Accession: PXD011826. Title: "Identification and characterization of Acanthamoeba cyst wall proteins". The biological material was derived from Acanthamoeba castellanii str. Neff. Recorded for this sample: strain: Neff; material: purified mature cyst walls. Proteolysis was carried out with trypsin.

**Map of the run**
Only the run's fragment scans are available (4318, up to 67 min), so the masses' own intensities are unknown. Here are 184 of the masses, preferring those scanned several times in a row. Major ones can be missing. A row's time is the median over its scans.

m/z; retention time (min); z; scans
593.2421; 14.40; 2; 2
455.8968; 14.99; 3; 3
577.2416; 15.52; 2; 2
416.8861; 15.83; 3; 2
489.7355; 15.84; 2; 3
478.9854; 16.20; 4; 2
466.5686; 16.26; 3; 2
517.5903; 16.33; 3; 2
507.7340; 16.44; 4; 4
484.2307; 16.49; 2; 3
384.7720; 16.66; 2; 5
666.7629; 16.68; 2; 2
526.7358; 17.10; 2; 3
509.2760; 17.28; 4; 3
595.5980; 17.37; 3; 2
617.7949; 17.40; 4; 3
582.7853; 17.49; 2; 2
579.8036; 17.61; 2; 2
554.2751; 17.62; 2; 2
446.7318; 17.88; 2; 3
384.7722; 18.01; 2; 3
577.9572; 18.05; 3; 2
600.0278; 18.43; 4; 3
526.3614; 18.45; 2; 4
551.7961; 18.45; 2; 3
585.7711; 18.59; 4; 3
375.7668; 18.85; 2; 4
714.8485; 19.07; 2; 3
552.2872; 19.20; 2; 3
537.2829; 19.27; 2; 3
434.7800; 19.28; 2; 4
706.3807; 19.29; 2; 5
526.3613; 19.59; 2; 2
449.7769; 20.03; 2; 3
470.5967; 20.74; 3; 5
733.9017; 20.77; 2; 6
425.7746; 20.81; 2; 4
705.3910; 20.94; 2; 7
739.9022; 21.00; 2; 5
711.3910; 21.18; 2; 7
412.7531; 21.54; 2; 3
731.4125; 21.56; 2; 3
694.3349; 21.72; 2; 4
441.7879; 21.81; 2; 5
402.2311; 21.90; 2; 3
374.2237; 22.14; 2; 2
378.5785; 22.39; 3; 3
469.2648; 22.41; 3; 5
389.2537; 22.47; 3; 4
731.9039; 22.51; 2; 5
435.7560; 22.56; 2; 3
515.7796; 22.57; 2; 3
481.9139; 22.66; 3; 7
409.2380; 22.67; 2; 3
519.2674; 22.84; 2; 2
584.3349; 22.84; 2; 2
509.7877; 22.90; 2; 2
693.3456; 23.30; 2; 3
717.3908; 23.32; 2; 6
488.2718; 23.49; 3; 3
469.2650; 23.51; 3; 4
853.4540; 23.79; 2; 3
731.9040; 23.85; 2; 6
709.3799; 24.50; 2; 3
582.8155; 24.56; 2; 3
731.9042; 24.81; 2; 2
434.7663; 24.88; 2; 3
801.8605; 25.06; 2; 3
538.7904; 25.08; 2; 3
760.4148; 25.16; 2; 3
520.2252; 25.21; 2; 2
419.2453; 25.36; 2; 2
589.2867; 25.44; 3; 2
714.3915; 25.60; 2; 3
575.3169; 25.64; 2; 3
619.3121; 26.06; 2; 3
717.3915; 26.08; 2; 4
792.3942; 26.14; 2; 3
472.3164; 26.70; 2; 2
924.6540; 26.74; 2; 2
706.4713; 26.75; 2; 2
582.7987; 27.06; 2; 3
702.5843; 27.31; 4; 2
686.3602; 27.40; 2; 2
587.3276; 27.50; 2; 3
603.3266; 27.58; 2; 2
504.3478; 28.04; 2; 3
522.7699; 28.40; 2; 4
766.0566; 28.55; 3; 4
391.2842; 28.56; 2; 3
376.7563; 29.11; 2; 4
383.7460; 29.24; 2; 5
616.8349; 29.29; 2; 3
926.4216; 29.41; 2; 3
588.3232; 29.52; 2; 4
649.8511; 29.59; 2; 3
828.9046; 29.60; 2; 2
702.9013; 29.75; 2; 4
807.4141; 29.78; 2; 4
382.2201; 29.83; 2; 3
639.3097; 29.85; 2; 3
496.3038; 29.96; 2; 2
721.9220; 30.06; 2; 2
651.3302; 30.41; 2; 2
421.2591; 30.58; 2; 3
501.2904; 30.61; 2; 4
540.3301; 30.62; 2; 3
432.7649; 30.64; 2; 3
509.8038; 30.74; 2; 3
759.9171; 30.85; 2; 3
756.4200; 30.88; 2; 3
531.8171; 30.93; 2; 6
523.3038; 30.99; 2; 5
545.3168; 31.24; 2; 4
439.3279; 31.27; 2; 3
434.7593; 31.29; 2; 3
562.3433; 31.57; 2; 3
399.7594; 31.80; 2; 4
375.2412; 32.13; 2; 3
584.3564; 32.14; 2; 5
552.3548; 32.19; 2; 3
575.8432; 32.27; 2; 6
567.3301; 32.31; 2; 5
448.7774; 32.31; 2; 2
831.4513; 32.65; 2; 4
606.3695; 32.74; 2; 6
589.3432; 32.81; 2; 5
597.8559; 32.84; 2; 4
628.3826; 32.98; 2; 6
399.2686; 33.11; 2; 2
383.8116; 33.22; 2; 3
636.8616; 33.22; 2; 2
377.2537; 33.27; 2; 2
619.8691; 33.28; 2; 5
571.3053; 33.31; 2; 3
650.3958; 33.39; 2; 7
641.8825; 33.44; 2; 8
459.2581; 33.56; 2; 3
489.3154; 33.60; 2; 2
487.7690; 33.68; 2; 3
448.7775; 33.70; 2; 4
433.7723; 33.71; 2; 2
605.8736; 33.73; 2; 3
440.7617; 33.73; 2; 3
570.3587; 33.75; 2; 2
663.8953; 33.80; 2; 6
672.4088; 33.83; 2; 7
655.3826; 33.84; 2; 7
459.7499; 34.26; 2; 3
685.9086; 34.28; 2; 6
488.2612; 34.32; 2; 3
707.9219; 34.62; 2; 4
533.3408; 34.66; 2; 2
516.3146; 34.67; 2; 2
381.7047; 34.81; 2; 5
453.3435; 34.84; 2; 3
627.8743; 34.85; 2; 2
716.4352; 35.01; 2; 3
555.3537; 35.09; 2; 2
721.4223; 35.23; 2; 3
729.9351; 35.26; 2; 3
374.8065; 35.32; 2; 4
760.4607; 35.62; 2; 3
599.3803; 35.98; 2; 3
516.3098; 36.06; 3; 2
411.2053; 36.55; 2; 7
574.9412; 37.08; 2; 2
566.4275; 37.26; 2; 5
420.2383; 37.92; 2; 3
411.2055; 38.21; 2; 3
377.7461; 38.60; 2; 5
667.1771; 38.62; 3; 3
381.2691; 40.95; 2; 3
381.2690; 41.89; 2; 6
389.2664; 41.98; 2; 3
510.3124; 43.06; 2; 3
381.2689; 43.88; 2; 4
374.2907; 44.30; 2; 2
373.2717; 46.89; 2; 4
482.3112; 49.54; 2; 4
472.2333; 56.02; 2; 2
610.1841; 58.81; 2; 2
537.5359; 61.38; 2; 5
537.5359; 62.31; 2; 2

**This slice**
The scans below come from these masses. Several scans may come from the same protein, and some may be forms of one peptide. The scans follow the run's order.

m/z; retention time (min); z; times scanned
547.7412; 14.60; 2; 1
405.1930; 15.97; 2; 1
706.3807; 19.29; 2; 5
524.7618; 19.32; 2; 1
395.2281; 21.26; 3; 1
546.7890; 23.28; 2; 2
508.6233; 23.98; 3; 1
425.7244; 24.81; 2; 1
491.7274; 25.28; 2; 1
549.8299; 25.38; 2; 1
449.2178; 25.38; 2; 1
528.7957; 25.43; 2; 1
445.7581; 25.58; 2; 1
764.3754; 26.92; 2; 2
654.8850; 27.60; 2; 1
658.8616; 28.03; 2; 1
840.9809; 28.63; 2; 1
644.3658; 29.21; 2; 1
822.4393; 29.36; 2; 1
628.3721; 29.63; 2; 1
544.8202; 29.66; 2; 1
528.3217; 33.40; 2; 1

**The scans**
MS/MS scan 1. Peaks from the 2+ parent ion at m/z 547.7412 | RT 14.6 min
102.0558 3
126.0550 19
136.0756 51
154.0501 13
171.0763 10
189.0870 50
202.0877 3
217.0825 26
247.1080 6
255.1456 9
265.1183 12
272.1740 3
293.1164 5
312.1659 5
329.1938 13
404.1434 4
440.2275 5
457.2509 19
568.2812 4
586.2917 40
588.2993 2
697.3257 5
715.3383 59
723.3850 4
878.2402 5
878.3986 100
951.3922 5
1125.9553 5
Best match: SEYEEQGPR
Probability correct: 0.99
Not ruled out: n/a
Source protein: Actin-related protein 2 (ACA1_074650, L8HGQ4)
Peaks accounted for:
ion	m/z
y2	272.1740
y3	329.1938
y4	457.2509
y5	586.2917
y6	715.3383
y7	878.3986
b2	217.0825
y2-NH3	255.1456
y3-NH3	312.1659
y4-NH3	440.2275
y5-H2O	568.2812
y6-H2O	697.3257
a2	189.0870
int(EY-CO)	265.1183
int(EY)	293.1164
Imm-E	102.0558
Imm-Y	136.0756

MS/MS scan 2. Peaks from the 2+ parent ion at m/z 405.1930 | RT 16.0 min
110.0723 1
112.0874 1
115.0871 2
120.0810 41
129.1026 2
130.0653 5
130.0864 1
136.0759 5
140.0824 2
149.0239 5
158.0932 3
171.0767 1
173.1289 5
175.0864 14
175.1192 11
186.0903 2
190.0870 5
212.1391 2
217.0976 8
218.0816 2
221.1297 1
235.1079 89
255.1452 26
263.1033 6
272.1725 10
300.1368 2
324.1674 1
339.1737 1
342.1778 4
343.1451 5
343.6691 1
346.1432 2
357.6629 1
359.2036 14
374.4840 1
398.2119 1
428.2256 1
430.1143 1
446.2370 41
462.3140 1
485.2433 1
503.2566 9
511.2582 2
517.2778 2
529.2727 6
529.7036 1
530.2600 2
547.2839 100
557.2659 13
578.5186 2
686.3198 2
Best match: DFTSSPR
Probability correct: 0.90
Not ruled out: n/a
Source protein: protein-synthesizing GTPase (ACA1_385380, L8H955)
Peaks accounted for:
ion	m/z
y1	175.1192
y2	272.1725
y3	359.2036
y4	446.2370
y5	547.2839
b2	263.1033
y1-NH3	158.0932
y2-NH3	255.1452
y3-NH3	342.1778
y4-H2O	428.2256
y5-H2O	529.2727
y5-NH3	530.2600
b3-H2O	346.1432
a2	235.1079
Imm-R-NH3	112.0874
Imm-F	120.0810

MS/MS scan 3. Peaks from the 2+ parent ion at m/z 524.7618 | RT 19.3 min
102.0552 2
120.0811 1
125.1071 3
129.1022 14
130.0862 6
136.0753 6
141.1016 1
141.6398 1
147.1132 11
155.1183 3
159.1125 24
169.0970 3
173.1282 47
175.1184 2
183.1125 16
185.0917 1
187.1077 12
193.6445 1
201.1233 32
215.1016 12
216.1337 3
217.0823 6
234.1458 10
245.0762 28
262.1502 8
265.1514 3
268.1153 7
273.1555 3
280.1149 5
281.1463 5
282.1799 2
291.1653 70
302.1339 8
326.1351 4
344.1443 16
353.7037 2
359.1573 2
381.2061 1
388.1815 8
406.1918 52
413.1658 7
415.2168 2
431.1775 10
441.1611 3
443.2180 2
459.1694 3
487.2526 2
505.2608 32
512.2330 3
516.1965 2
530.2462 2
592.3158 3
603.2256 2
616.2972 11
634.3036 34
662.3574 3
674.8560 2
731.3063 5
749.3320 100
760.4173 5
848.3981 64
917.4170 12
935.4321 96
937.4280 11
Best match: ISVDEVDGSK
Probability correct: 0.99
Not ruled out: n/a
Source protein: rRNA 2'-O-methyltransferase fibrillarin (ACA1_025690, L8GIQ2)
Peaks accounted for:
ion	m/z
y1	147.1132
y2	234.1458
y3	291.1653
y4	406.1918
y5	505.2608
y6	634.3036
y7	749.3320
y8	848.3981
y9	935.4321
b2	201.1233
b4	415.2168
y1-H2O	129.1022
y1-NH3	130.0862
y2-H2O	216.1337
y3-H2O	273.1555
y4-H2O	388.1815
y5-H2O	487.2526
y6-H2O	616.2972
y9-H2O	917.4170
b2-H2O	183.1125
b3-H2O	282.1799
a2	173.1282
int(SV-CO)	159.1125
int(SV-H2O)	169.0970
int(SV)	187.1077
int(VD)	215.1016
int(DE-CO)	217.0823
int(DE)	245.0762
int(SVD)	302.1339
int(VDE-H2O)	326.1351
int(VDE)	344.1443
int(VDGS)	359.1573
int(SVDE)	431.1775
int(DEVD)	459.1694
Imm-E	102.0552

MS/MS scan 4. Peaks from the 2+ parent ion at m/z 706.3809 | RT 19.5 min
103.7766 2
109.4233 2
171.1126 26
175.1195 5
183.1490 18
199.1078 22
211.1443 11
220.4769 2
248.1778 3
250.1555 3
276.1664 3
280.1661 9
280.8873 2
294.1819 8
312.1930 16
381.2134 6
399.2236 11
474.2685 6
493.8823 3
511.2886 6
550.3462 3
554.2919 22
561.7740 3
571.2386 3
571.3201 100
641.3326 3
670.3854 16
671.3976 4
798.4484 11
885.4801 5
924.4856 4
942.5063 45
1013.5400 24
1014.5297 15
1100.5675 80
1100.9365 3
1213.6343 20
Best match: TPLSAGSQVPPTTR
Probability correct: 0.99
Not ruled out: n/a
Source protein: Carbohydrate binding domain cbm49 protein (ACA1_245650, L8GK98)
Peaks accounted for:
ion	m/z
y1	175.1195
y2	276.1664
y4	474.2685
y5	571.3201
y6	670.3854
y7	798.4484
y8	885.4801
y9	942.5063
y10	1013.5400
y11	1100.5675
b2	199.1078
b3	312.1930
b4	399.2236
y5-NH3	554.2919
y9-H2O	924.4856
b3-H2O	294.1819
b4-H2O	381.2134
a2	171.1126
int(PL-CO)	183.1490
int(PL)	211.1443

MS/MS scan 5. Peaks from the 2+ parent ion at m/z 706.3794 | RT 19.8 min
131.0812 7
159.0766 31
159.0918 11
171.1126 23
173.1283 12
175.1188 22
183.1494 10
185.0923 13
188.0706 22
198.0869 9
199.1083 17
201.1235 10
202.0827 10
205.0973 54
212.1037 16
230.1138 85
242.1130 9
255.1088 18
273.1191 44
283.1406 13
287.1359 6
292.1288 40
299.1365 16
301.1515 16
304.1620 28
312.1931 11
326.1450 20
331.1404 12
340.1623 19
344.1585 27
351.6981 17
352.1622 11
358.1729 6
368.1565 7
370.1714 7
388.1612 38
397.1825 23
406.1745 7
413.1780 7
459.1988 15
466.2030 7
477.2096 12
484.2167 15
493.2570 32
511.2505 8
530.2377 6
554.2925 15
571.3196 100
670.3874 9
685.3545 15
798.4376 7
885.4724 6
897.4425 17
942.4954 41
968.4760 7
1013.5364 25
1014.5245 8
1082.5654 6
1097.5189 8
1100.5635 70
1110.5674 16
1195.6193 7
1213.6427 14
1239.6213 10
Same precursor as scan 4 and at about the same time. Recurring here: that scan's y1, y5, y6, y7, y8, y9, y10 and y11.
Best match: TPLSAGSQVPPTTR
Probability correct: 0.99
Not ruled out: n/a
Source protein: Carbohydrate binding domain cbm49 protein (ACA1_245650, L8GK98)
Peaks accounted for:
ion	m/z
y1	175.1188
y5	571.3196
y6	670.3874
y7	798.4376
y8	885.4724
y9	942.4954
y10	1013.5364
y11	1100.5635
y12	1213.6427
b2	199.1083
b3	312.1931
y5-NH3	554.2925
y11-H2O	1082.5654
y12-H2O	1195.6193
a2	171.1126
int(GSQ-H2O)	255.1088
int(GSQ)	273.1191
int(AGSQ)	344.1585

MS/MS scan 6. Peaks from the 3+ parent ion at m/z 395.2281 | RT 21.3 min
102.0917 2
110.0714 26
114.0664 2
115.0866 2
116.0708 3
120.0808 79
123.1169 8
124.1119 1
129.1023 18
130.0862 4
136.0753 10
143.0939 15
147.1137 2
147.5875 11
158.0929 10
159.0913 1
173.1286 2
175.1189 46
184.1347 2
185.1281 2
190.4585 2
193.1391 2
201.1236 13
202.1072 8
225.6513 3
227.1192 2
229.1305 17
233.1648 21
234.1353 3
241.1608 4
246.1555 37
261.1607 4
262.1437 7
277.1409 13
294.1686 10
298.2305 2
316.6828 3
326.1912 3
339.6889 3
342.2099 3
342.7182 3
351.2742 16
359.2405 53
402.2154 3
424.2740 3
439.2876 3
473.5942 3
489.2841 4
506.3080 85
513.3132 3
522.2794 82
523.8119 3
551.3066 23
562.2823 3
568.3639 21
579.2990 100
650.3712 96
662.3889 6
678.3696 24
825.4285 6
Best match: HRLDGVFIAR
Probability correct: 0.99
Not ruled out: n/a
Source protein: rRNA 2'-O-methyltransferase fibrillarin (ACA1_025690, L8GIQ2)
Peaks accounted for:
ion	m/z
y1	175.1189
y2	246.1555
y3	359.2405
y4	506.3080
y6	662.3889
y9++	523.8119
b2	294.1686
b2++	147.5875
b4	522.2794
b5	579.2990
b6	678.3696
b6++	339.6889
b7	825.4285
y1-NH3	158.0929
y2-NH3	229.1305
y3-NH3	342.2099
y4-NH3	489.2841
b2-NH3	277.1409
b5-NH3	562.2823
a5	551.3066
a6	650.3712
int(IA)	185.1281
int(FI-CO)	233.1648
int(FI)	261.1607
Imm-H	110.0714
Imm-F	120.0808

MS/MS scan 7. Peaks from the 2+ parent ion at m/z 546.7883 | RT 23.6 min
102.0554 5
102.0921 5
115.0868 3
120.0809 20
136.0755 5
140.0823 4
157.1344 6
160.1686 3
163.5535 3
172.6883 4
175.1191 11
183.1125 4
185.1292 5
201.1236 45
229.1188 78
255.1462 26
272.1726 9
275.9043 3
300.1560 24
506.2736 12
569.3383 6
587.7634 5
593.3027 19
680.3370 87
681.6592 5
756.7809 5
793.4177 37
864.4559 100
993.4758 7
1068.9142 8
Best match: VEALSSSFPR
Probability correct: 0.99
Not ruled out: n/a
Source protein: Uncharacterized protein (ACA1_149440, L8HEE2)
Peaks accounted for:
ion	m/z
y1	175.1191
y2	272.1726
y4	506.2736
y5	593.3027
y6	680.3370
y7	793.4177
y8	864.4559
b2	229.1188
b3	300.1560
y2-NH3	255.1462
a2	201.1236
int(AL-CO)	157.1344
int(AL)	185.1292
Imm-E	102.0554
Imm-F	120.0809

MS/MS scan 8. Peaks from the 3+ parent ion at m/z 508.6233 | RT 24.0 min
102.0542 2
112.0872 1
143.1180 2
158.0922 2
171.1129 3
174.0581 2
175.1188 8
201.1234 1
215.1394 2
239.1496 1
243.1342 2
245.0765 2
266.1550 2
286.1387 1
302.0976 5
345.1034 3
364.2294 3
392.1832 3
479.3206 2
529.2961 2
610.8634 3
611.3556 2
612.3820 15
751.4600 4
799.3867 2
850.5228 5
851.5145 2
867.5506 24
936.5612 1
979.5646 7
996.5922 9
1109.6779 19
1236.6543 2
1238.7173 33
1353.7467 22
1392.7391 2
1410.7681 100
Best match: IGDEIEVRPGIVAR
Probability correct: 0.99
Not ruled out: n/a
Source protein: protein-synthesizing GTPase (ACA1_385380, L8H955)
Peaks accounted for:
ion	m/z
y1	175.1188
y6	612.3820
y8	867.5506
y9	996.5922
y10	1109.6779
y11	1238.7173
y12	1353.7467
y13	1410.7681
b2	171.1129
b3	286.1387
y1-NH3	158.0922
y7-NH3	751.4600
y8-NH3	850.5228
y9-NH3	979.5646
y11-H2O++	610.8634
y11-NH3++	611.3556
a2	143.1180
int(EI-CO)	215.1394
int(EI)	243.1342
int(DE)	245.0765
int(GDE)	302.0976
Imm-E	102.0542
Imm-R-NH3	112.0872

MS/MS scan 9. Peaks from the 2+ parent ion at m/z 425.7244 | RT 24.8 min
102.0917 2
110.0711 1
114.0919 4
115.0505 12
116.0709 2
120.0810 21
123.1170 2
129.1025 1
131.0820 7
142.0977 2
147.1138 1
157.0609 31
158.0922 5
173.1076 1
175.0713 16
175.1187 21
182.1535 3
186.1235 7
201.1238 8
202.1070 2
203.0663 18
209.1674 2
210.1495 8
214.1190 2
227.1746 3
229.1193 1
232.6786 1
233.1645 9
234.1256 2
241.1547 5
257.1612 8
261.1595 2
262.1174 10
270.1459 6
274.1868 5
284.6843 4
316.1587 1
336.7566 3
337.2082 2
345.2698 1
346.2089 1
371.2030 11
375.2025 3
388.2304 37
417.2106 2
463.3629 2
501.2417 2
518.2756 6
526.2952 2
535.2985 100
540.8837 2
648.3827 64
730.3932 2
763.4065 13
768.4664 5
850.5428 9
Best match: SDLFNVR
Probability correct: 0.99
Not ruled out: n/a
Source protein: Carbohydrate binding domain cbm49 protein (ACA1_245650, L8GK98)
Peaks accounted for:
ion	m/z
y1	175.1187
y2	274.1868
y3	388.2304
y4	535.2985
y5	648.3827
y6	763.4065
b2	203.0663
y1-NH3	158.0922
y2-NH3	257.1612
y3-NH3	371.2030
y4-NH3	518.2756
a2	175.0713
p-NH3++	417.2106
int(NV-CO)	186.1235
int(DL-CO)	201.1238
int(NV)	214.1190
int(DL)	229.1193
int(LF-CO)	233.1645
int(FN-CO)	234.1256
int(LF)	261.1595
int(FN)	262.1174
int(LFN)	375.2025
Imm-F	120.0810

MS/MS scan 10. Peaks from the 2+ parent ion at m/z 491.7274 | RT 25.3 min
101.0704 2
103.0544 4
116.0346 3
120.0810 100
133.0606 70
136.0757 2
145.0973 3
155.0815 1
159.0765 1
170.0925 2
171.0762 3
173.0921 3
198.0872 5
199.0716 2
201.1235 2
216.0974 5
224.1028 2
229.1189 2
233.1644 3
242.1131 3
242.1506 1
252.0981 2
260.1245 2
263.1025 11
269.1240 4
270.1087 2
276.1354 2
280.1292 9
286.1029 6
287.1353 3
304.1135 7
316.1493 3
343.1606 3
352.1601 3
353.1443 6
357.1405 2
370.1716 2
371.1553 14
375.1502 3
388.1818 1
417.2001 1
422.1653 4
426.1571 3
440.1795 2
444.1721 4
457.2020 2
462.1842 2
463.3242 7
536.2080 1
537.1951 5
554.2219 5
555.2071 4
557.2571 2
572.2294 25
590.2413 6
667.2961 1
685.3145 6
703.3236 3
Best match: QSATSDLFN
Probability correct: 0.99
Not ruled out: n/a
Source protein: Carbohydrate binding domain cbm49 protein (ACA1_245650, L8GK98)
Peaks accounted for:
ion	m/z
y1	133.0606
y2	280.1292
b2	216.0974
b3	287.1353
b4	388.1818
b6	590.2413
b7	703.3236
y1-NH3	116.0346
y2-NH3	263.1025
b2-H2O	198.0872
b2-NH3	199.0716
b3-H2O	269.1240
b3-NH3	270.1087
b4-H2O	370.1716
b4-NH3	371.1553
b5-H2O	457.2020
b6-H2O	572.2294
b7-H2O	685.3145
a1	101.0704
int(AT-CO)	145.0973
int(AT-H2O)	155.0815
int(SA)	159.0765
int(AT)	173.0921
int(DL-CO)	201.1235
int(DL)	229.1189
int(SAT-H2O)	242.1131
int(SAT)	260.1245
int(TSD-H2O)	286.1029
int(TSD)	304.1135
int(SDL)	316.1493
int(ATSD)	375.1502
int(TSDL)	417.2001
Imm-F	120.0810

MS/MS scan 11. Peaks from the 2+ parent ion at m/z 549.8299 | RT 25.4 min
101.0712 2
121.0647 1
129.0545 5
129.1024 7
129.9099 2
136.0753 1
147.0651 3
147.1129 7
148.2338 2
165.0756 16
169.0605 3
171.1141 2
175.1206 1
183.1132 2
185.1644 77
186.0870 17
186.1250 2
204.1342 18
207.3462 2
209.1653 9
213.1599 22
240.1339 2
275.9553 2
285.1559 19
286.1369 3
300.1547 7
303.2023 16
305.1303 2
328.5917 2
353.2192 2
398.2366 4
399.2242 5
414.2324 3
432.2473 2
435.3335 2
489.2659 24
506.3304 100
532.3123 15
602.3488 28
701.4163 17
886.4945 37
Best match: LVGQVLGEVGK
Probability correct: 0.99
Not ruled out: n/a
Source protein: protein-synthesizing GTPase (ACA1_385380, L8H955)
Peaks accounted for:
ion	m/z
y1	147.1129
y2	204.1342
y3	303.2023
y4	432.2473
y5	489.2659
y6	602.3488
y7	701.4163
y9	886.4945
b2	213.1599
b4	398.2366
y1-H2O	129.1024
y2-H2O	186.1250
y4-H2O	414.2324
a2	185.1644
int(LG)	171.1141
int(GQ)	186.0870
int(VGQ)	285.1559
int(GEV)	286.1369
int(LGE)	300.1547
int(VLGE)	399.2242
Imm-Q	101.0712

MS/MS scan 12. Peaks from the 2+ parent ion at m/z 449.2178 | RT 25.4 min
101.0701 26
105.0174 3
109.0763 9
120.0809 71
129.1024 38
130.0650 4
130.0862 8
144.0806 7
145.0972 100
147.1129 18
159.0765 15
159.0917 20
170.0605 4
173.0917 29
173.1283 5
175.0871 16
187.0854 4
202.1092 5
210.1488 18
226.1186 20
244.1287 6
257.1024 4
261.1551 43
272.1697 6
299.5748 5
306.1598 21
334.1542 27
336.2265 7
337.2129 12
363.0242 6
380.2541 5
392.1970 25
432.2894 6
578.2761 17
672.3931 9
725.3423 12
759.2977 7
Best match: TAFWMNK
Probability correct: 0.90
Not ruled out: n/a
Source protein: Actin-related protein 2 (ACA1_074650, L8HGQ4)
Peaks accounted for:
ion	m/z
y1	147.1129
y2	261.1551
y3	392.1970
y4	578.2761
y5	725.3423
b2	173.0917
y1-H2O	129.1024
y1-NH3	130.0862
y2-NH3	244.1287
a2	145.0972
int(FW-CO)	306.1598
int(FW)	334.1542
Imm-F	120.0809
Imm-W	159.0917

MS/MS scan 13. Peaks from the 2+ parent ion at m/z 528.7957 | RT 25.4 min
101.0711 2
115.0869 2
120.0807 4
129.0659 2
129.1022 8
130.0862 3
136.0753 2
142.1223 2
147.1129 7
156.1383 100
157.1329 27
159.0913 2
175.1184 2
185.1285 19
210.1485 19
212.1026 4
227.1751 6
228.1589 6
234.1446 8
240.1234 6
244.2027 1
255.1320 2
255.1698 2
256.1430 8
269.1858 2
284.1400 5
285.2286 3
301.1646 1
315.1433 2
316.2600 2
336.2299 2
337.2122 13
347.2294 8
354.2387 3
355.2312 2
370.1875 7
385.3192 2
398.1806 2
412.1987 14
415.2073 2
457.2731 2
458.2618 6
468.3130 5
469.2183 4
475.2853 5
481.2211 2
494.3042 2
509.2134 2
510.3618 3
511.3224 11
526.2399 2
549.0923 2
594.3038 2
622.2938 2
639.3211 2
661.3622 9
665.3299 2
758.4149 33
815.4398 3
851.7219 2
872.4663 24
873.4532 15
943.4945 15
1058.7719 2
Best match: LAGGPWQLSK
Probability correct: 0.99
Not ruled out: n/a
Source protein: Uncharacterized protein (ACA1_207500, L8GZG7)
Peaks accounted for:
ion	m/z
y1	147.1129
y2	234.1446
y3	347.2294
y4	475.2853
y5	661.3622
y6	758.4149
y7	815.4398
y8	872.4663
y9	943.4945
b2	185.1285
y1-H2O	129.1022
y1-NH3	130.0862
y4-H2O	457.2731
y4-NH3	458.2618
a2	157.1329
int(GGP)	212.1026
int(GGPW)	398.1806
int(PWQ)	412.1987
int(GPWQ)	469.2183
Imm-Q	101.0711
Imm-W	159.0913

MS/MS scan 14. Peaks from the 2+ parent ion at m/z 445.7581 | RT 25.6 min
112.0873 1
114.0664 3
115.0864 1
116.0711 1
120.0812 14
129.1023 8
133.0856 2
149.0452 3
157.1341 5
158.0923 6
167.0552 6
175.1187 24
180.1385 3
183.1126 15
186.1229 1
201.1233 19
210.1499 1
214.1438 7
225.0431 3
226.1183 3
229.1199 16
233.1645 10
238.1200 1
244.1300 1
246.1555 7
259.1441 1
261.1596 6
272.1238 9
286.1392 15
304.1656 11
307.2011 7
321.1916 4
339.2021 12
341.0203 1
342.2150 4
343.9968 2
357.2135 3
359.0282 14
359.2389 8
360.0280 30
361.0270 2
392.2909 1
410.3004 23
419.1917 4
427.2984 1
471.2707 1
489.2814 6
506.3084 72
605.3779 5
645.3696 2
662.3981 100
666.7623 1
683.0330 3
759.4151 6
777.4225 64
Relative to scan 6, this peptide measures about 293.16 Da lighter. Recurring here: scan 6's y1, y2, y3, y4 and y6. Shifted by that mass: scan 6's b4 to 229.1199 (b2 here), b5 to 286.1392 (b3 here).
Best match: LDGVFIAR
Probability correct: 0.99
Not ruled out: n/a
Source protein: rRNA 2'-O-methyltransferase fibrillarin (ACA1_025690, L8GIQ2)
Peaks accounted for:
ion	m/z
y1	175.1187
y2	246.1555
y3	359.2389
y4	506.3084
y5	605.3779
y6	662.3981
y7	777.4225
b2	229.1199
b3	286.1392
y1-NH3	158.0923
y3-NH3	342.2150
y4-NH3	489.2814
y7-H2O	759.4151
a2	201.1233
int(FI-CO)	233.1645
int(FI)	261.1596
int(DGV)	272.1238
int(GVF)	304.1656
int(DGVF)	419.1917
Imm-R-NH3	112.0873
Imm-F	120.0812

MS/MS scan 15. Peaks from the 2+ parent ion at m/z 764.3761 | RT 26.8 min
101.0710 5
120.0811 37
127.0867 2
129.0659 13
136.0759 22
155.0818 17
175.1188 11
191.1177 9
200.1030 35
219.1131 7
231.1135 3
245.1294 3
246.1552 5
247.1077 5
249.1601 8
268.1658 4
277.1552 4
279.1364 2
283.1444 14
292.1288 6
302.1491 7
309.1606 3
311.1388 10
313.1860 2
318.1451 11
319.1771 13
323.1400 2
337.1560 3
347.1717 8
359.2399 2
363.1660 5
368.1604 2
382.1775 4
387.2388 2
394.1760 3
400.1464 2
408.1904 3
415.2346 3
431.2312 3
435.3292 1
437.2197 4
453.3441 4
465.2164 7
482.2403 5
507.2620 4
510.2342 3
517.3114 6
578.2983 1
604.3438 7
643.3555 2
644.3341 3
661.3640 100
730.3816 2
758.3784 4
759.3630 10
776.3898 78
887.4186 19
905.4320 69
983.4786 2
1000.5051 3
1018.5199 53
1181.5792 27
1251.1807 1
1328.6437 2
Best match: GAAFYLEN[Deamidated]GSGTIAR
Probability correct: 0.99
Not ruled out: n/a
Source protein: Polymorphic outer membrane protein (ACA1_068630, L8HCK8)
Peaks accounted for:
ion	m/z
y1	175.1188
y2	246.1552
y3	359.2399
y5	517.3114
y6	604.3438
y7	661.3640
y8	776.3898
y9	905.4320
y10	1018.5199
y11	1181.5792
y12	1328.6437
b2	129.0659
b3	200.1030
b4	347.1717
b5	510.2342
y7-H2O	643.3555
y7-NH3	644.3341
y8-H2O	758.3784
y8-NH3	759.3630
y9-H2O	887.4186
y10-H2O	1000.5051
a2	101.0710
a4	319.1771
a5	482.2403
int(AF-CO)	191.1177
int(AF)	219.1131
int(YL-CO)	249.1601
int(YL)	277.1552
int(FY-CO)	283.1444
int(FY)	311.1388
int(AFY)	382.1775
Imm-F	120.0811
Imm-Y	136.0759

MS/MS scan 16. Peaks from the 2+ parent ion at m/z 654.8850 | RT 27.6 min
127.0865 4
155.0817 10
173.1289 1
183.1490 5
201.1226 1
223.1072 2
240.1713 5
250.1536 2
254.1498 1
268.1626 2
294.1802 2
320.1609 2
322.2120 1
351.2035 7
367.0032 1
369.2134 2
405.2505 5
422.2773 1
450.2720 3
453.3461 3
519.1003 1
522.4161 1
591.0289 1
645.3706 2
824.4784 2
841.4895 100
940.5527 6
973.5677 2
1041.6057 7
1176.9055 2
Best match: GPITVPVGAATLGR
Probability correct: 0.90
Not ruled out: n/a
Source protein: ATP synthase subunit beta (ACA1_367940, L8GXZ0)
Peaks accounted for:
ion	m/z
y7	645.3706
y9	841.4895
y10	940.5527
y11	1041.6057
b2	155.0817
b3	268.1626
b4	369.2134
b3-H2O	250.1536
b4-H2O	351.2035
b5-H2O	450.2720
a2	127.0865
a3	240.1713
int(TV-CO)	173.1289
int(TV)	201.1226
int(PVG)	254.1498

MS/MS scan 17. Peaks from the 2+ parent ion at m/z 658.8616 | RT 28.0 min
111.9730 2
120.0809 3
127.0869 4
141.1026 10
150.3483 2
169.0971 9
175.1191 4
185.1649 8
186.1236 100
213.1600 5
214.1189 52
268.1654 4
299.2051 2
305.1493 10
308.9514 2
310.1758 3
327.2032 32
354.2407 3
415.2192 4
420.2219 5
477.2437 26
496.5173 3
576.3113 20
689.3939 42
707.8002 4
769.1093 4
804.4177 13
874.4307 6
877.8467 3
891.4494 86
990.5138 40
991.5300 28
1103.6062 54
Best match: NVLVSDLVGTSGR
Probability correct: 0.99
Not ruled out: n/a
Source protein: Uncharacterized protein (ACA1_149440, L8HEE2)
Peaks accounted for:
ion	m/z
y1	175.1191
y4	420.2219
y5	477.2437
y6	576.3113
y7	689.3939
y8	804.4177
y9	891.4494
y10	990.5138
y11	1103.6062
b2	214.1189
b3	327.2032
y9-NH3	874.4307
b3-NH3	310.1758
a2	186.1236
a3	299.2051
int(VL-CO)	185.1649
int(VL)	213.1600
int(LVSD)	415.2192

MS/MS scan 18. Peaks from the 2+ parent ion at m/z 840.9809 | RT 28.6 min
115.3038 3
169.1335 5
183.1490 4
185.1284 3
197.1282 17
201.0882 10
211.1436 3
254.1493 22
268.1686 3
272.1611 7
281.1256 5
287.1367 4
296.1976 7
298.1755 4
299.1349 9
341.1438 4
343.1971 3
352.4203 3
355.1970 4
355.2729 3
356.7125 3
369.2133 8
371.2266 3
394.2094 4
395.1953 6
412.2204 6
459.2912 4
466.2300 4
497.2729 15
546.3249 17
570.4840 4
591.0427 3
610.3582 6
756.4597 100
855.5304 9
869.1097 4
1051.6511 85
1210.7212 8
Best match: GTIAESAPVVPISAQLK
Probability correct: 0.90
Not ruled out: n/a
Source protein: protein-synthesizing GTPase (ACA1_385380, L8H955)
Peaks accounted for:
ion	m/z
y4	459.2912
y5	546.3249
y7	756.4597
y8	855.5304
y10	1051.6511
b3	272.1611
b4	343.1971
y3-NH3	371.2266
b3-H2O	254.1493
int(PV-CO)	169.1335
int(PI-CO)	183.1490
int(IA)	185.1284
int(PV)	197.1282
int(AE)	201.0882
int(PI)	211.1436
int(SAQ)	287.1367
int(PVV)	296.1976
int(PIS)	298.1755
int(SAPV)	355.1970
int(PISA)	369.2133
int(PISAQ)	497.2729
int(PISAQL)	610.3582

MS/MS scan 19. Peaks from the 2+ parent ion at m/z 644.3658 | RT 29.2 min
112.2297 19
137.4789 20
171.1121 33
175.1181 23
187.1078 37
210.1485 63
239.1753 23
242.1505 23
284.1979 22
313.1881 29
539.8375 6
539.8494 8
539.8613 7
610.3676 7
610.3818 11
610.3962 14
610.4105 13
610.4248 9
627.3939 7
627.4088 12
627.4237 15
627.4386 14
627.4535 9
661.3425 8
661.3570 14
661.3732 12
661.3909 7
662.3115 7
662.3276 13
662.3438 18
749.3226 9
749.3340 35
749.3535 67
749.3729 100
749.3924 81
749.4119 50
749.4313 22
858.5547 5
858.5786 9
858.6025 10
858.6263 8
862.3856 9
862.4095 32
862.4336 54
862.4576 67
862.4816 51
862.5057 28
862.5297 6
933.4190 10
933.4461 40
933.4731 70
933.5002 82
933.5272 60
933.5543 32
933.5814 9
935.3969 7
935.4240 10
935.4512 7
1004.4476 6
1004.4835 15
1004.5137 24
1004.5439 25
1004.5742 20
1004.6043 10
Best match: LGLAALSSTEGLR
Probability correct: 0.95
Not ruled out: n/a
Source protein: Eukaryotic translation initiation factor 3 subunit F (ACA1_045340, L8H161)
Peaks accounted for:
ion	m/z
y1	175.1181
y6	662.3438
y7	749.3729
y8	862.4576
y9	933.5002
y10	1004.5439
b2	171.1121
b3	284.1979
int(GLA)	242.1505
int(GLAA)	313.1881

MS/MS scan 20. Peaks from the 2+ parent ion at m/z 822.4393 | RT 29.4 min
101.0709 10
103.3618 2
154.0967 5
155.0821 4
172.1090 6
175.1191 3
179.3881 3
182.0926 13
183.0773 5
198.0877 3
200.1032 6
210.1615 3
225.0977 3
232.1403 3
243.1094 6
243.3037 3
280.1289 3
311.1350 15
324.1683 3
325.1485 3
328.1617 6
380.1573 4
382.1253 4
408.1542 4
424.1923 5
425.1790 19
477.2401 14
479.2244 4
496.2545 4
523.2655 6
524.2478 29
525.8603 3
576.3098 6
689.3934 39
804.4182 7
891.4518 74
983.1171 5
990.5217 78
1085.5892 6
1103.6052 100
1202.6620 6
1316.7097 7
Against scan 17, this peptide measures about 327.16 Da heavier. The peaks in common include that scan's y1, y5, y6, y7, y8, y9, y10 and y11.
Best match: QAQNVLVSDLVGTSGR
Probability correct: 0.99
Not ruled out: n/a
Source protein: Uncharacterized protein (ACA1_149440, L8HEE2)
Peaks accounted for:
ion	m/z
y1	175.1191
y2	232.1403
y5	477.2401
y6	576.3098
y7	689.3934
y8	804.4182
y9	891.4518
y10	990.5217
y11	1103.6052
y13	1316.7097
b2	200.1032
b3	328.1617
y11-H2O	1085.5892
b2-H2O	182.0926
b2-NH3	183.0773
b3-NH3	311.1350
b4-H2O	424.1923
b4-NH3	425.1790
b5-H2O	523.2655
b5-NH3	524.2478
a1	101.0709
a2	172.1090
int(QN)	243.1094

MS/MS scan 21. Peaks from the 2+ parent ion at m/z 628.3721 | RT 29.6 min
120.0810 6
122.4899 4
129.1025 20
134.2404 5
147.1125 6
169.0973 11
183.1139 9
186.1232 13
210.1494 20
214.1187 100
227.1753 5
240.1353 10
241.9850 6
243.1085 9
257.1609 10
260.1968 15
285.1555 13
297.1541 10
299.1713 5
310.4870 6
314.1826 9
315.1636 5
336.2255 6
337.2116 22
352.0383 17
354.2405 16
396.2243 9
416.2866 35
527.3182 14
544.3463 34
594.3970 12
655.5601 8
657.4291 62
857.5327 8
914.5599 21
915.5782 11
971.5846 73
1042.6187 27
Best match: GGVAGGSIIQGVLK
Probability correct: 0.99
Not ruled out: n/a
Source protein: protein-synthesizing GTPase (ACA1_385380, L8H955)
Peaks accounted for:
ion	m/z
y1	147.1125
y2	260.1968
y4	416.2866
y5	544.3463
y6	657.4291
y9	914.5599
y10	971.5846
y11	1042.6187
b3	214.1187
b4	285.1555
y1-H2O	129.1025
y5-NH3	527.3182
a3	186.1232
a4	257.1609
int(II)	227.1753
int(IQG)	299.1713
int(GGSI)	315.1636

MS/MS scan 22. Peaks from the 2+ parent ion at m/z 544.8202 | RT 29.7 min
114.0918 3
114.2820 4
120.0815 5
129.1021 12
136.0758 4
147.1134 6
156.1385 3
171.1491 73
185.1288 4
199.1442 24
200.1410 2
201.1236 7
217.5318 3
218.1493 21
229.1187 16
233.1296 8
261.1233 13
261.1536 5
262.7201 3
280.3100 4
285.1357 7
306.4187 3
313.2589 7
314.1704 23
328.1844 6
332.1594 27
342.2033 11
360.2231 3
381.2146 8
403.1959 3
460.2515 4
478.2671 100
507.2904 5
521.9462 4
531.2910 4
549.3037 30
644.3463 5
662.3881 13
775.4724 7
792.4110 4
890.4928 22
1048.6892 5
Best match: VVDLLAPYAK
Probability correct: 0.99
Not ruled out: n/a
Source protein: ATP synthase subunit beta (ACA1_367940, L8GXZ0)
Peaks accounted for:
ion	m/z
y1	147.1134
y2	218.1493
y3	381.2146
y4	478.2671
y5	549.3037
y6	662.3881
y7	775.4724
y8	890.4928
b2	199.1442
b3	314.1704
y1-H2O	129.1021
y2-H2O	200.1410
y2-NH3	201.1236
a2	171.1491
int(LA)	185.1288
int(DL)	229.1187
int(PY-CO)	233.1296
int(PY)	261.1233
int(VDL)	328.1844
int(APY)	332.1594
int(DLL)	342.2033
int(APYA)	403.1959
Imm-Y	136.0758

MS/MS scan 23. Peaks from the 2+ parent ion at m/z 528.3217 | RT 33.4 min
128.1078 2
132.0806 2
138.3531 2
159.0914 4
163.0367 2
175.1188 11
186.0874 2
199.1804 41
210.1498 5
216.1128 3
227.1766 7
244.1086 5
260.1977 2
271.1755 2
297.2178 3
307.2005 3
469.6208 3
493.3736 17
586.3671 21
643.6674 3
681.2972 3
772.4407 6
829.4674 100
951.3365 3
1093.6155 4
Best match: LIGWGQILR
Probability correct: 0.95
Not ruled out: n/a
Source protein: protein-synthesizing GTPase (ACA1_385380, L8H955)
Peaks accounted for:
ion	m/z
y1	175.1188
y5	586.3671
y6	772.4407
y7	829.4674
b2	227.1766
y2-NH3	271.1755
a2	199.1804
int(GQ)	186.0874
int(GW-CO)	216.1128
int(GW)	244.1086
Imm-W	159.0914

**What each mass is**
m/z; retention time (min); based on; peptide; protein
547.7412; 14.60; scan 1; SEYEEQGPR; Actin-related protein 2 (L8HGQ4)
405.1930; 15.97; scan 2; DFTSSPR; protein-synthesizing GTPase (L8H955)
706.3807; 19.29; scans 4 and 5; TPLSAGSQVPPTTR; Carbohydrate binding domain cbm49 protein (L8GK98)
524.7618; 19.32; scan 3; ISVDEVDGSK; rRNA 2'-O-methyltransferase fibrillarin (L8GIQ2)
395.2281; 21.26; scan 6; HRLDGVFIAR; rRNA 2'-O-methyltransferase fibrillarin (L8GIQ2)
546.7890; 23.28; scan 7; VEALSSSFPR; Uncharacterized protein (L8HEE2)
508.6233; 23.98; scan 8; IGDEIEVRPGIVAR; protein-synthesizing GTPase (L8H955)
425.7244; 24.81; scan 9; SDLFNVR; Carbohydrate binding domain cbm49 protein (L8GK98)
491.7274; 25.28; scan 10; QSATSDLFN; Carbohydrate binding domain cbm49 protein (L8GK98)
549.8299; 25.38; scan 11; LVGQVLGEVGK; protein-synthesizing GTPase (L8H955)
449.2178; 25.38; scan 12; TAFWMNK; Actin-related protein 2 (L8HGQ4)
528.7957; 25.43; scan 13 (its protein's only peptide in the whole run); LAGGPWQLSK; Uncharacterized protein (L8GZG7) (rests on one peptide)
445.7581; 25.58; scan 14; LDGVFIAR; rRNA 2'-O-methyltransferase fibrillarin (L8GIQ2)
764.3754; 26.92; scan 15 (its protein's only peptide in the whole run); GAAFYLEN[Deamidated]GSGTIAR; Polymorphic outer membrane protein (L8HCK8) (rests on one peptide)
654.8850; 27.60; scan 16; GPITVPVGAATLGR; ATP synthase subunit beta (L8GXZ0)
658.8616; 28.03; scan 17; NVLVSDLVGTSGR; Uncharacterized protein (L8HEE2)
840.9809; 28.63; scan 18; GTIAESAPVVPISAQLK; protein-synthesizing GTPase (L8H955)
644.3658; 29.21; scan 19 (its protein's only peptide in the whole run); LGLAALSSTEGLR; Eukaryotic translation initiation factor 3 subunit F (L8H161) (rests on one peptide)
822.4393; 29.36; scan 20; QAQNVLVSDLVGTSGR; Uncharacterized protein (L8HEE2)
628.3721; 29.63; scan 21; GGVAGGSIIQGVLK; protein-synthesizing GTPase (L8H955)
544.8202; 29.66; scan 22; VVDLLAPYAK; ATP synthase subunit beta (L8GXZ0)
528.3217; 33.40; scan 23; LIGWGQILR; protein-synthesizing GTPase (L8H955)

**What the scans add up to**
- Scans 1 and 12: 2 peptides of Actin-related protein 2 (ACA1_074650, L8HGQ4). These scans cover residues 367-382 of its 388 residues.
- Scans 2, 8, 11, 18, 21 and 23: 6 peptides of protein-synthesizing GTPase (ACA1_385380, L8H955). These scans cover residues 224-240, 260-266, 287-314, 364-374 and 464-472 of its 488 residues.
- Scans 3, 6 and 14: 3 peptides of rRNA 2'-O-methyltransferase fibrillarin (ACA1_025690, L8GIQ2). These scans cover residues 78-87 and 110-119 of its 307 residues.
- Scans 4, 5, 9 and 10: 3 peptides of Carbohydrate binding domain cbm49 protein (ACA1_245650, L8GK98). These scans cover residues 235-245 and 265-278 of its 431 residues.
- Scans 7, 17 and 20: 3 peptides of Uncharacterized protein (ACA1_149440, L8HEE2). These scans cover residues 36-51 and 98-107 of its 347 residues.
- Scans 16 and 22: 2 peptides of ATP synthase subunit beta (ACA1_367940, L8GXZ0). These scans cover residues 145-158 and 204-213 of its 681 residues.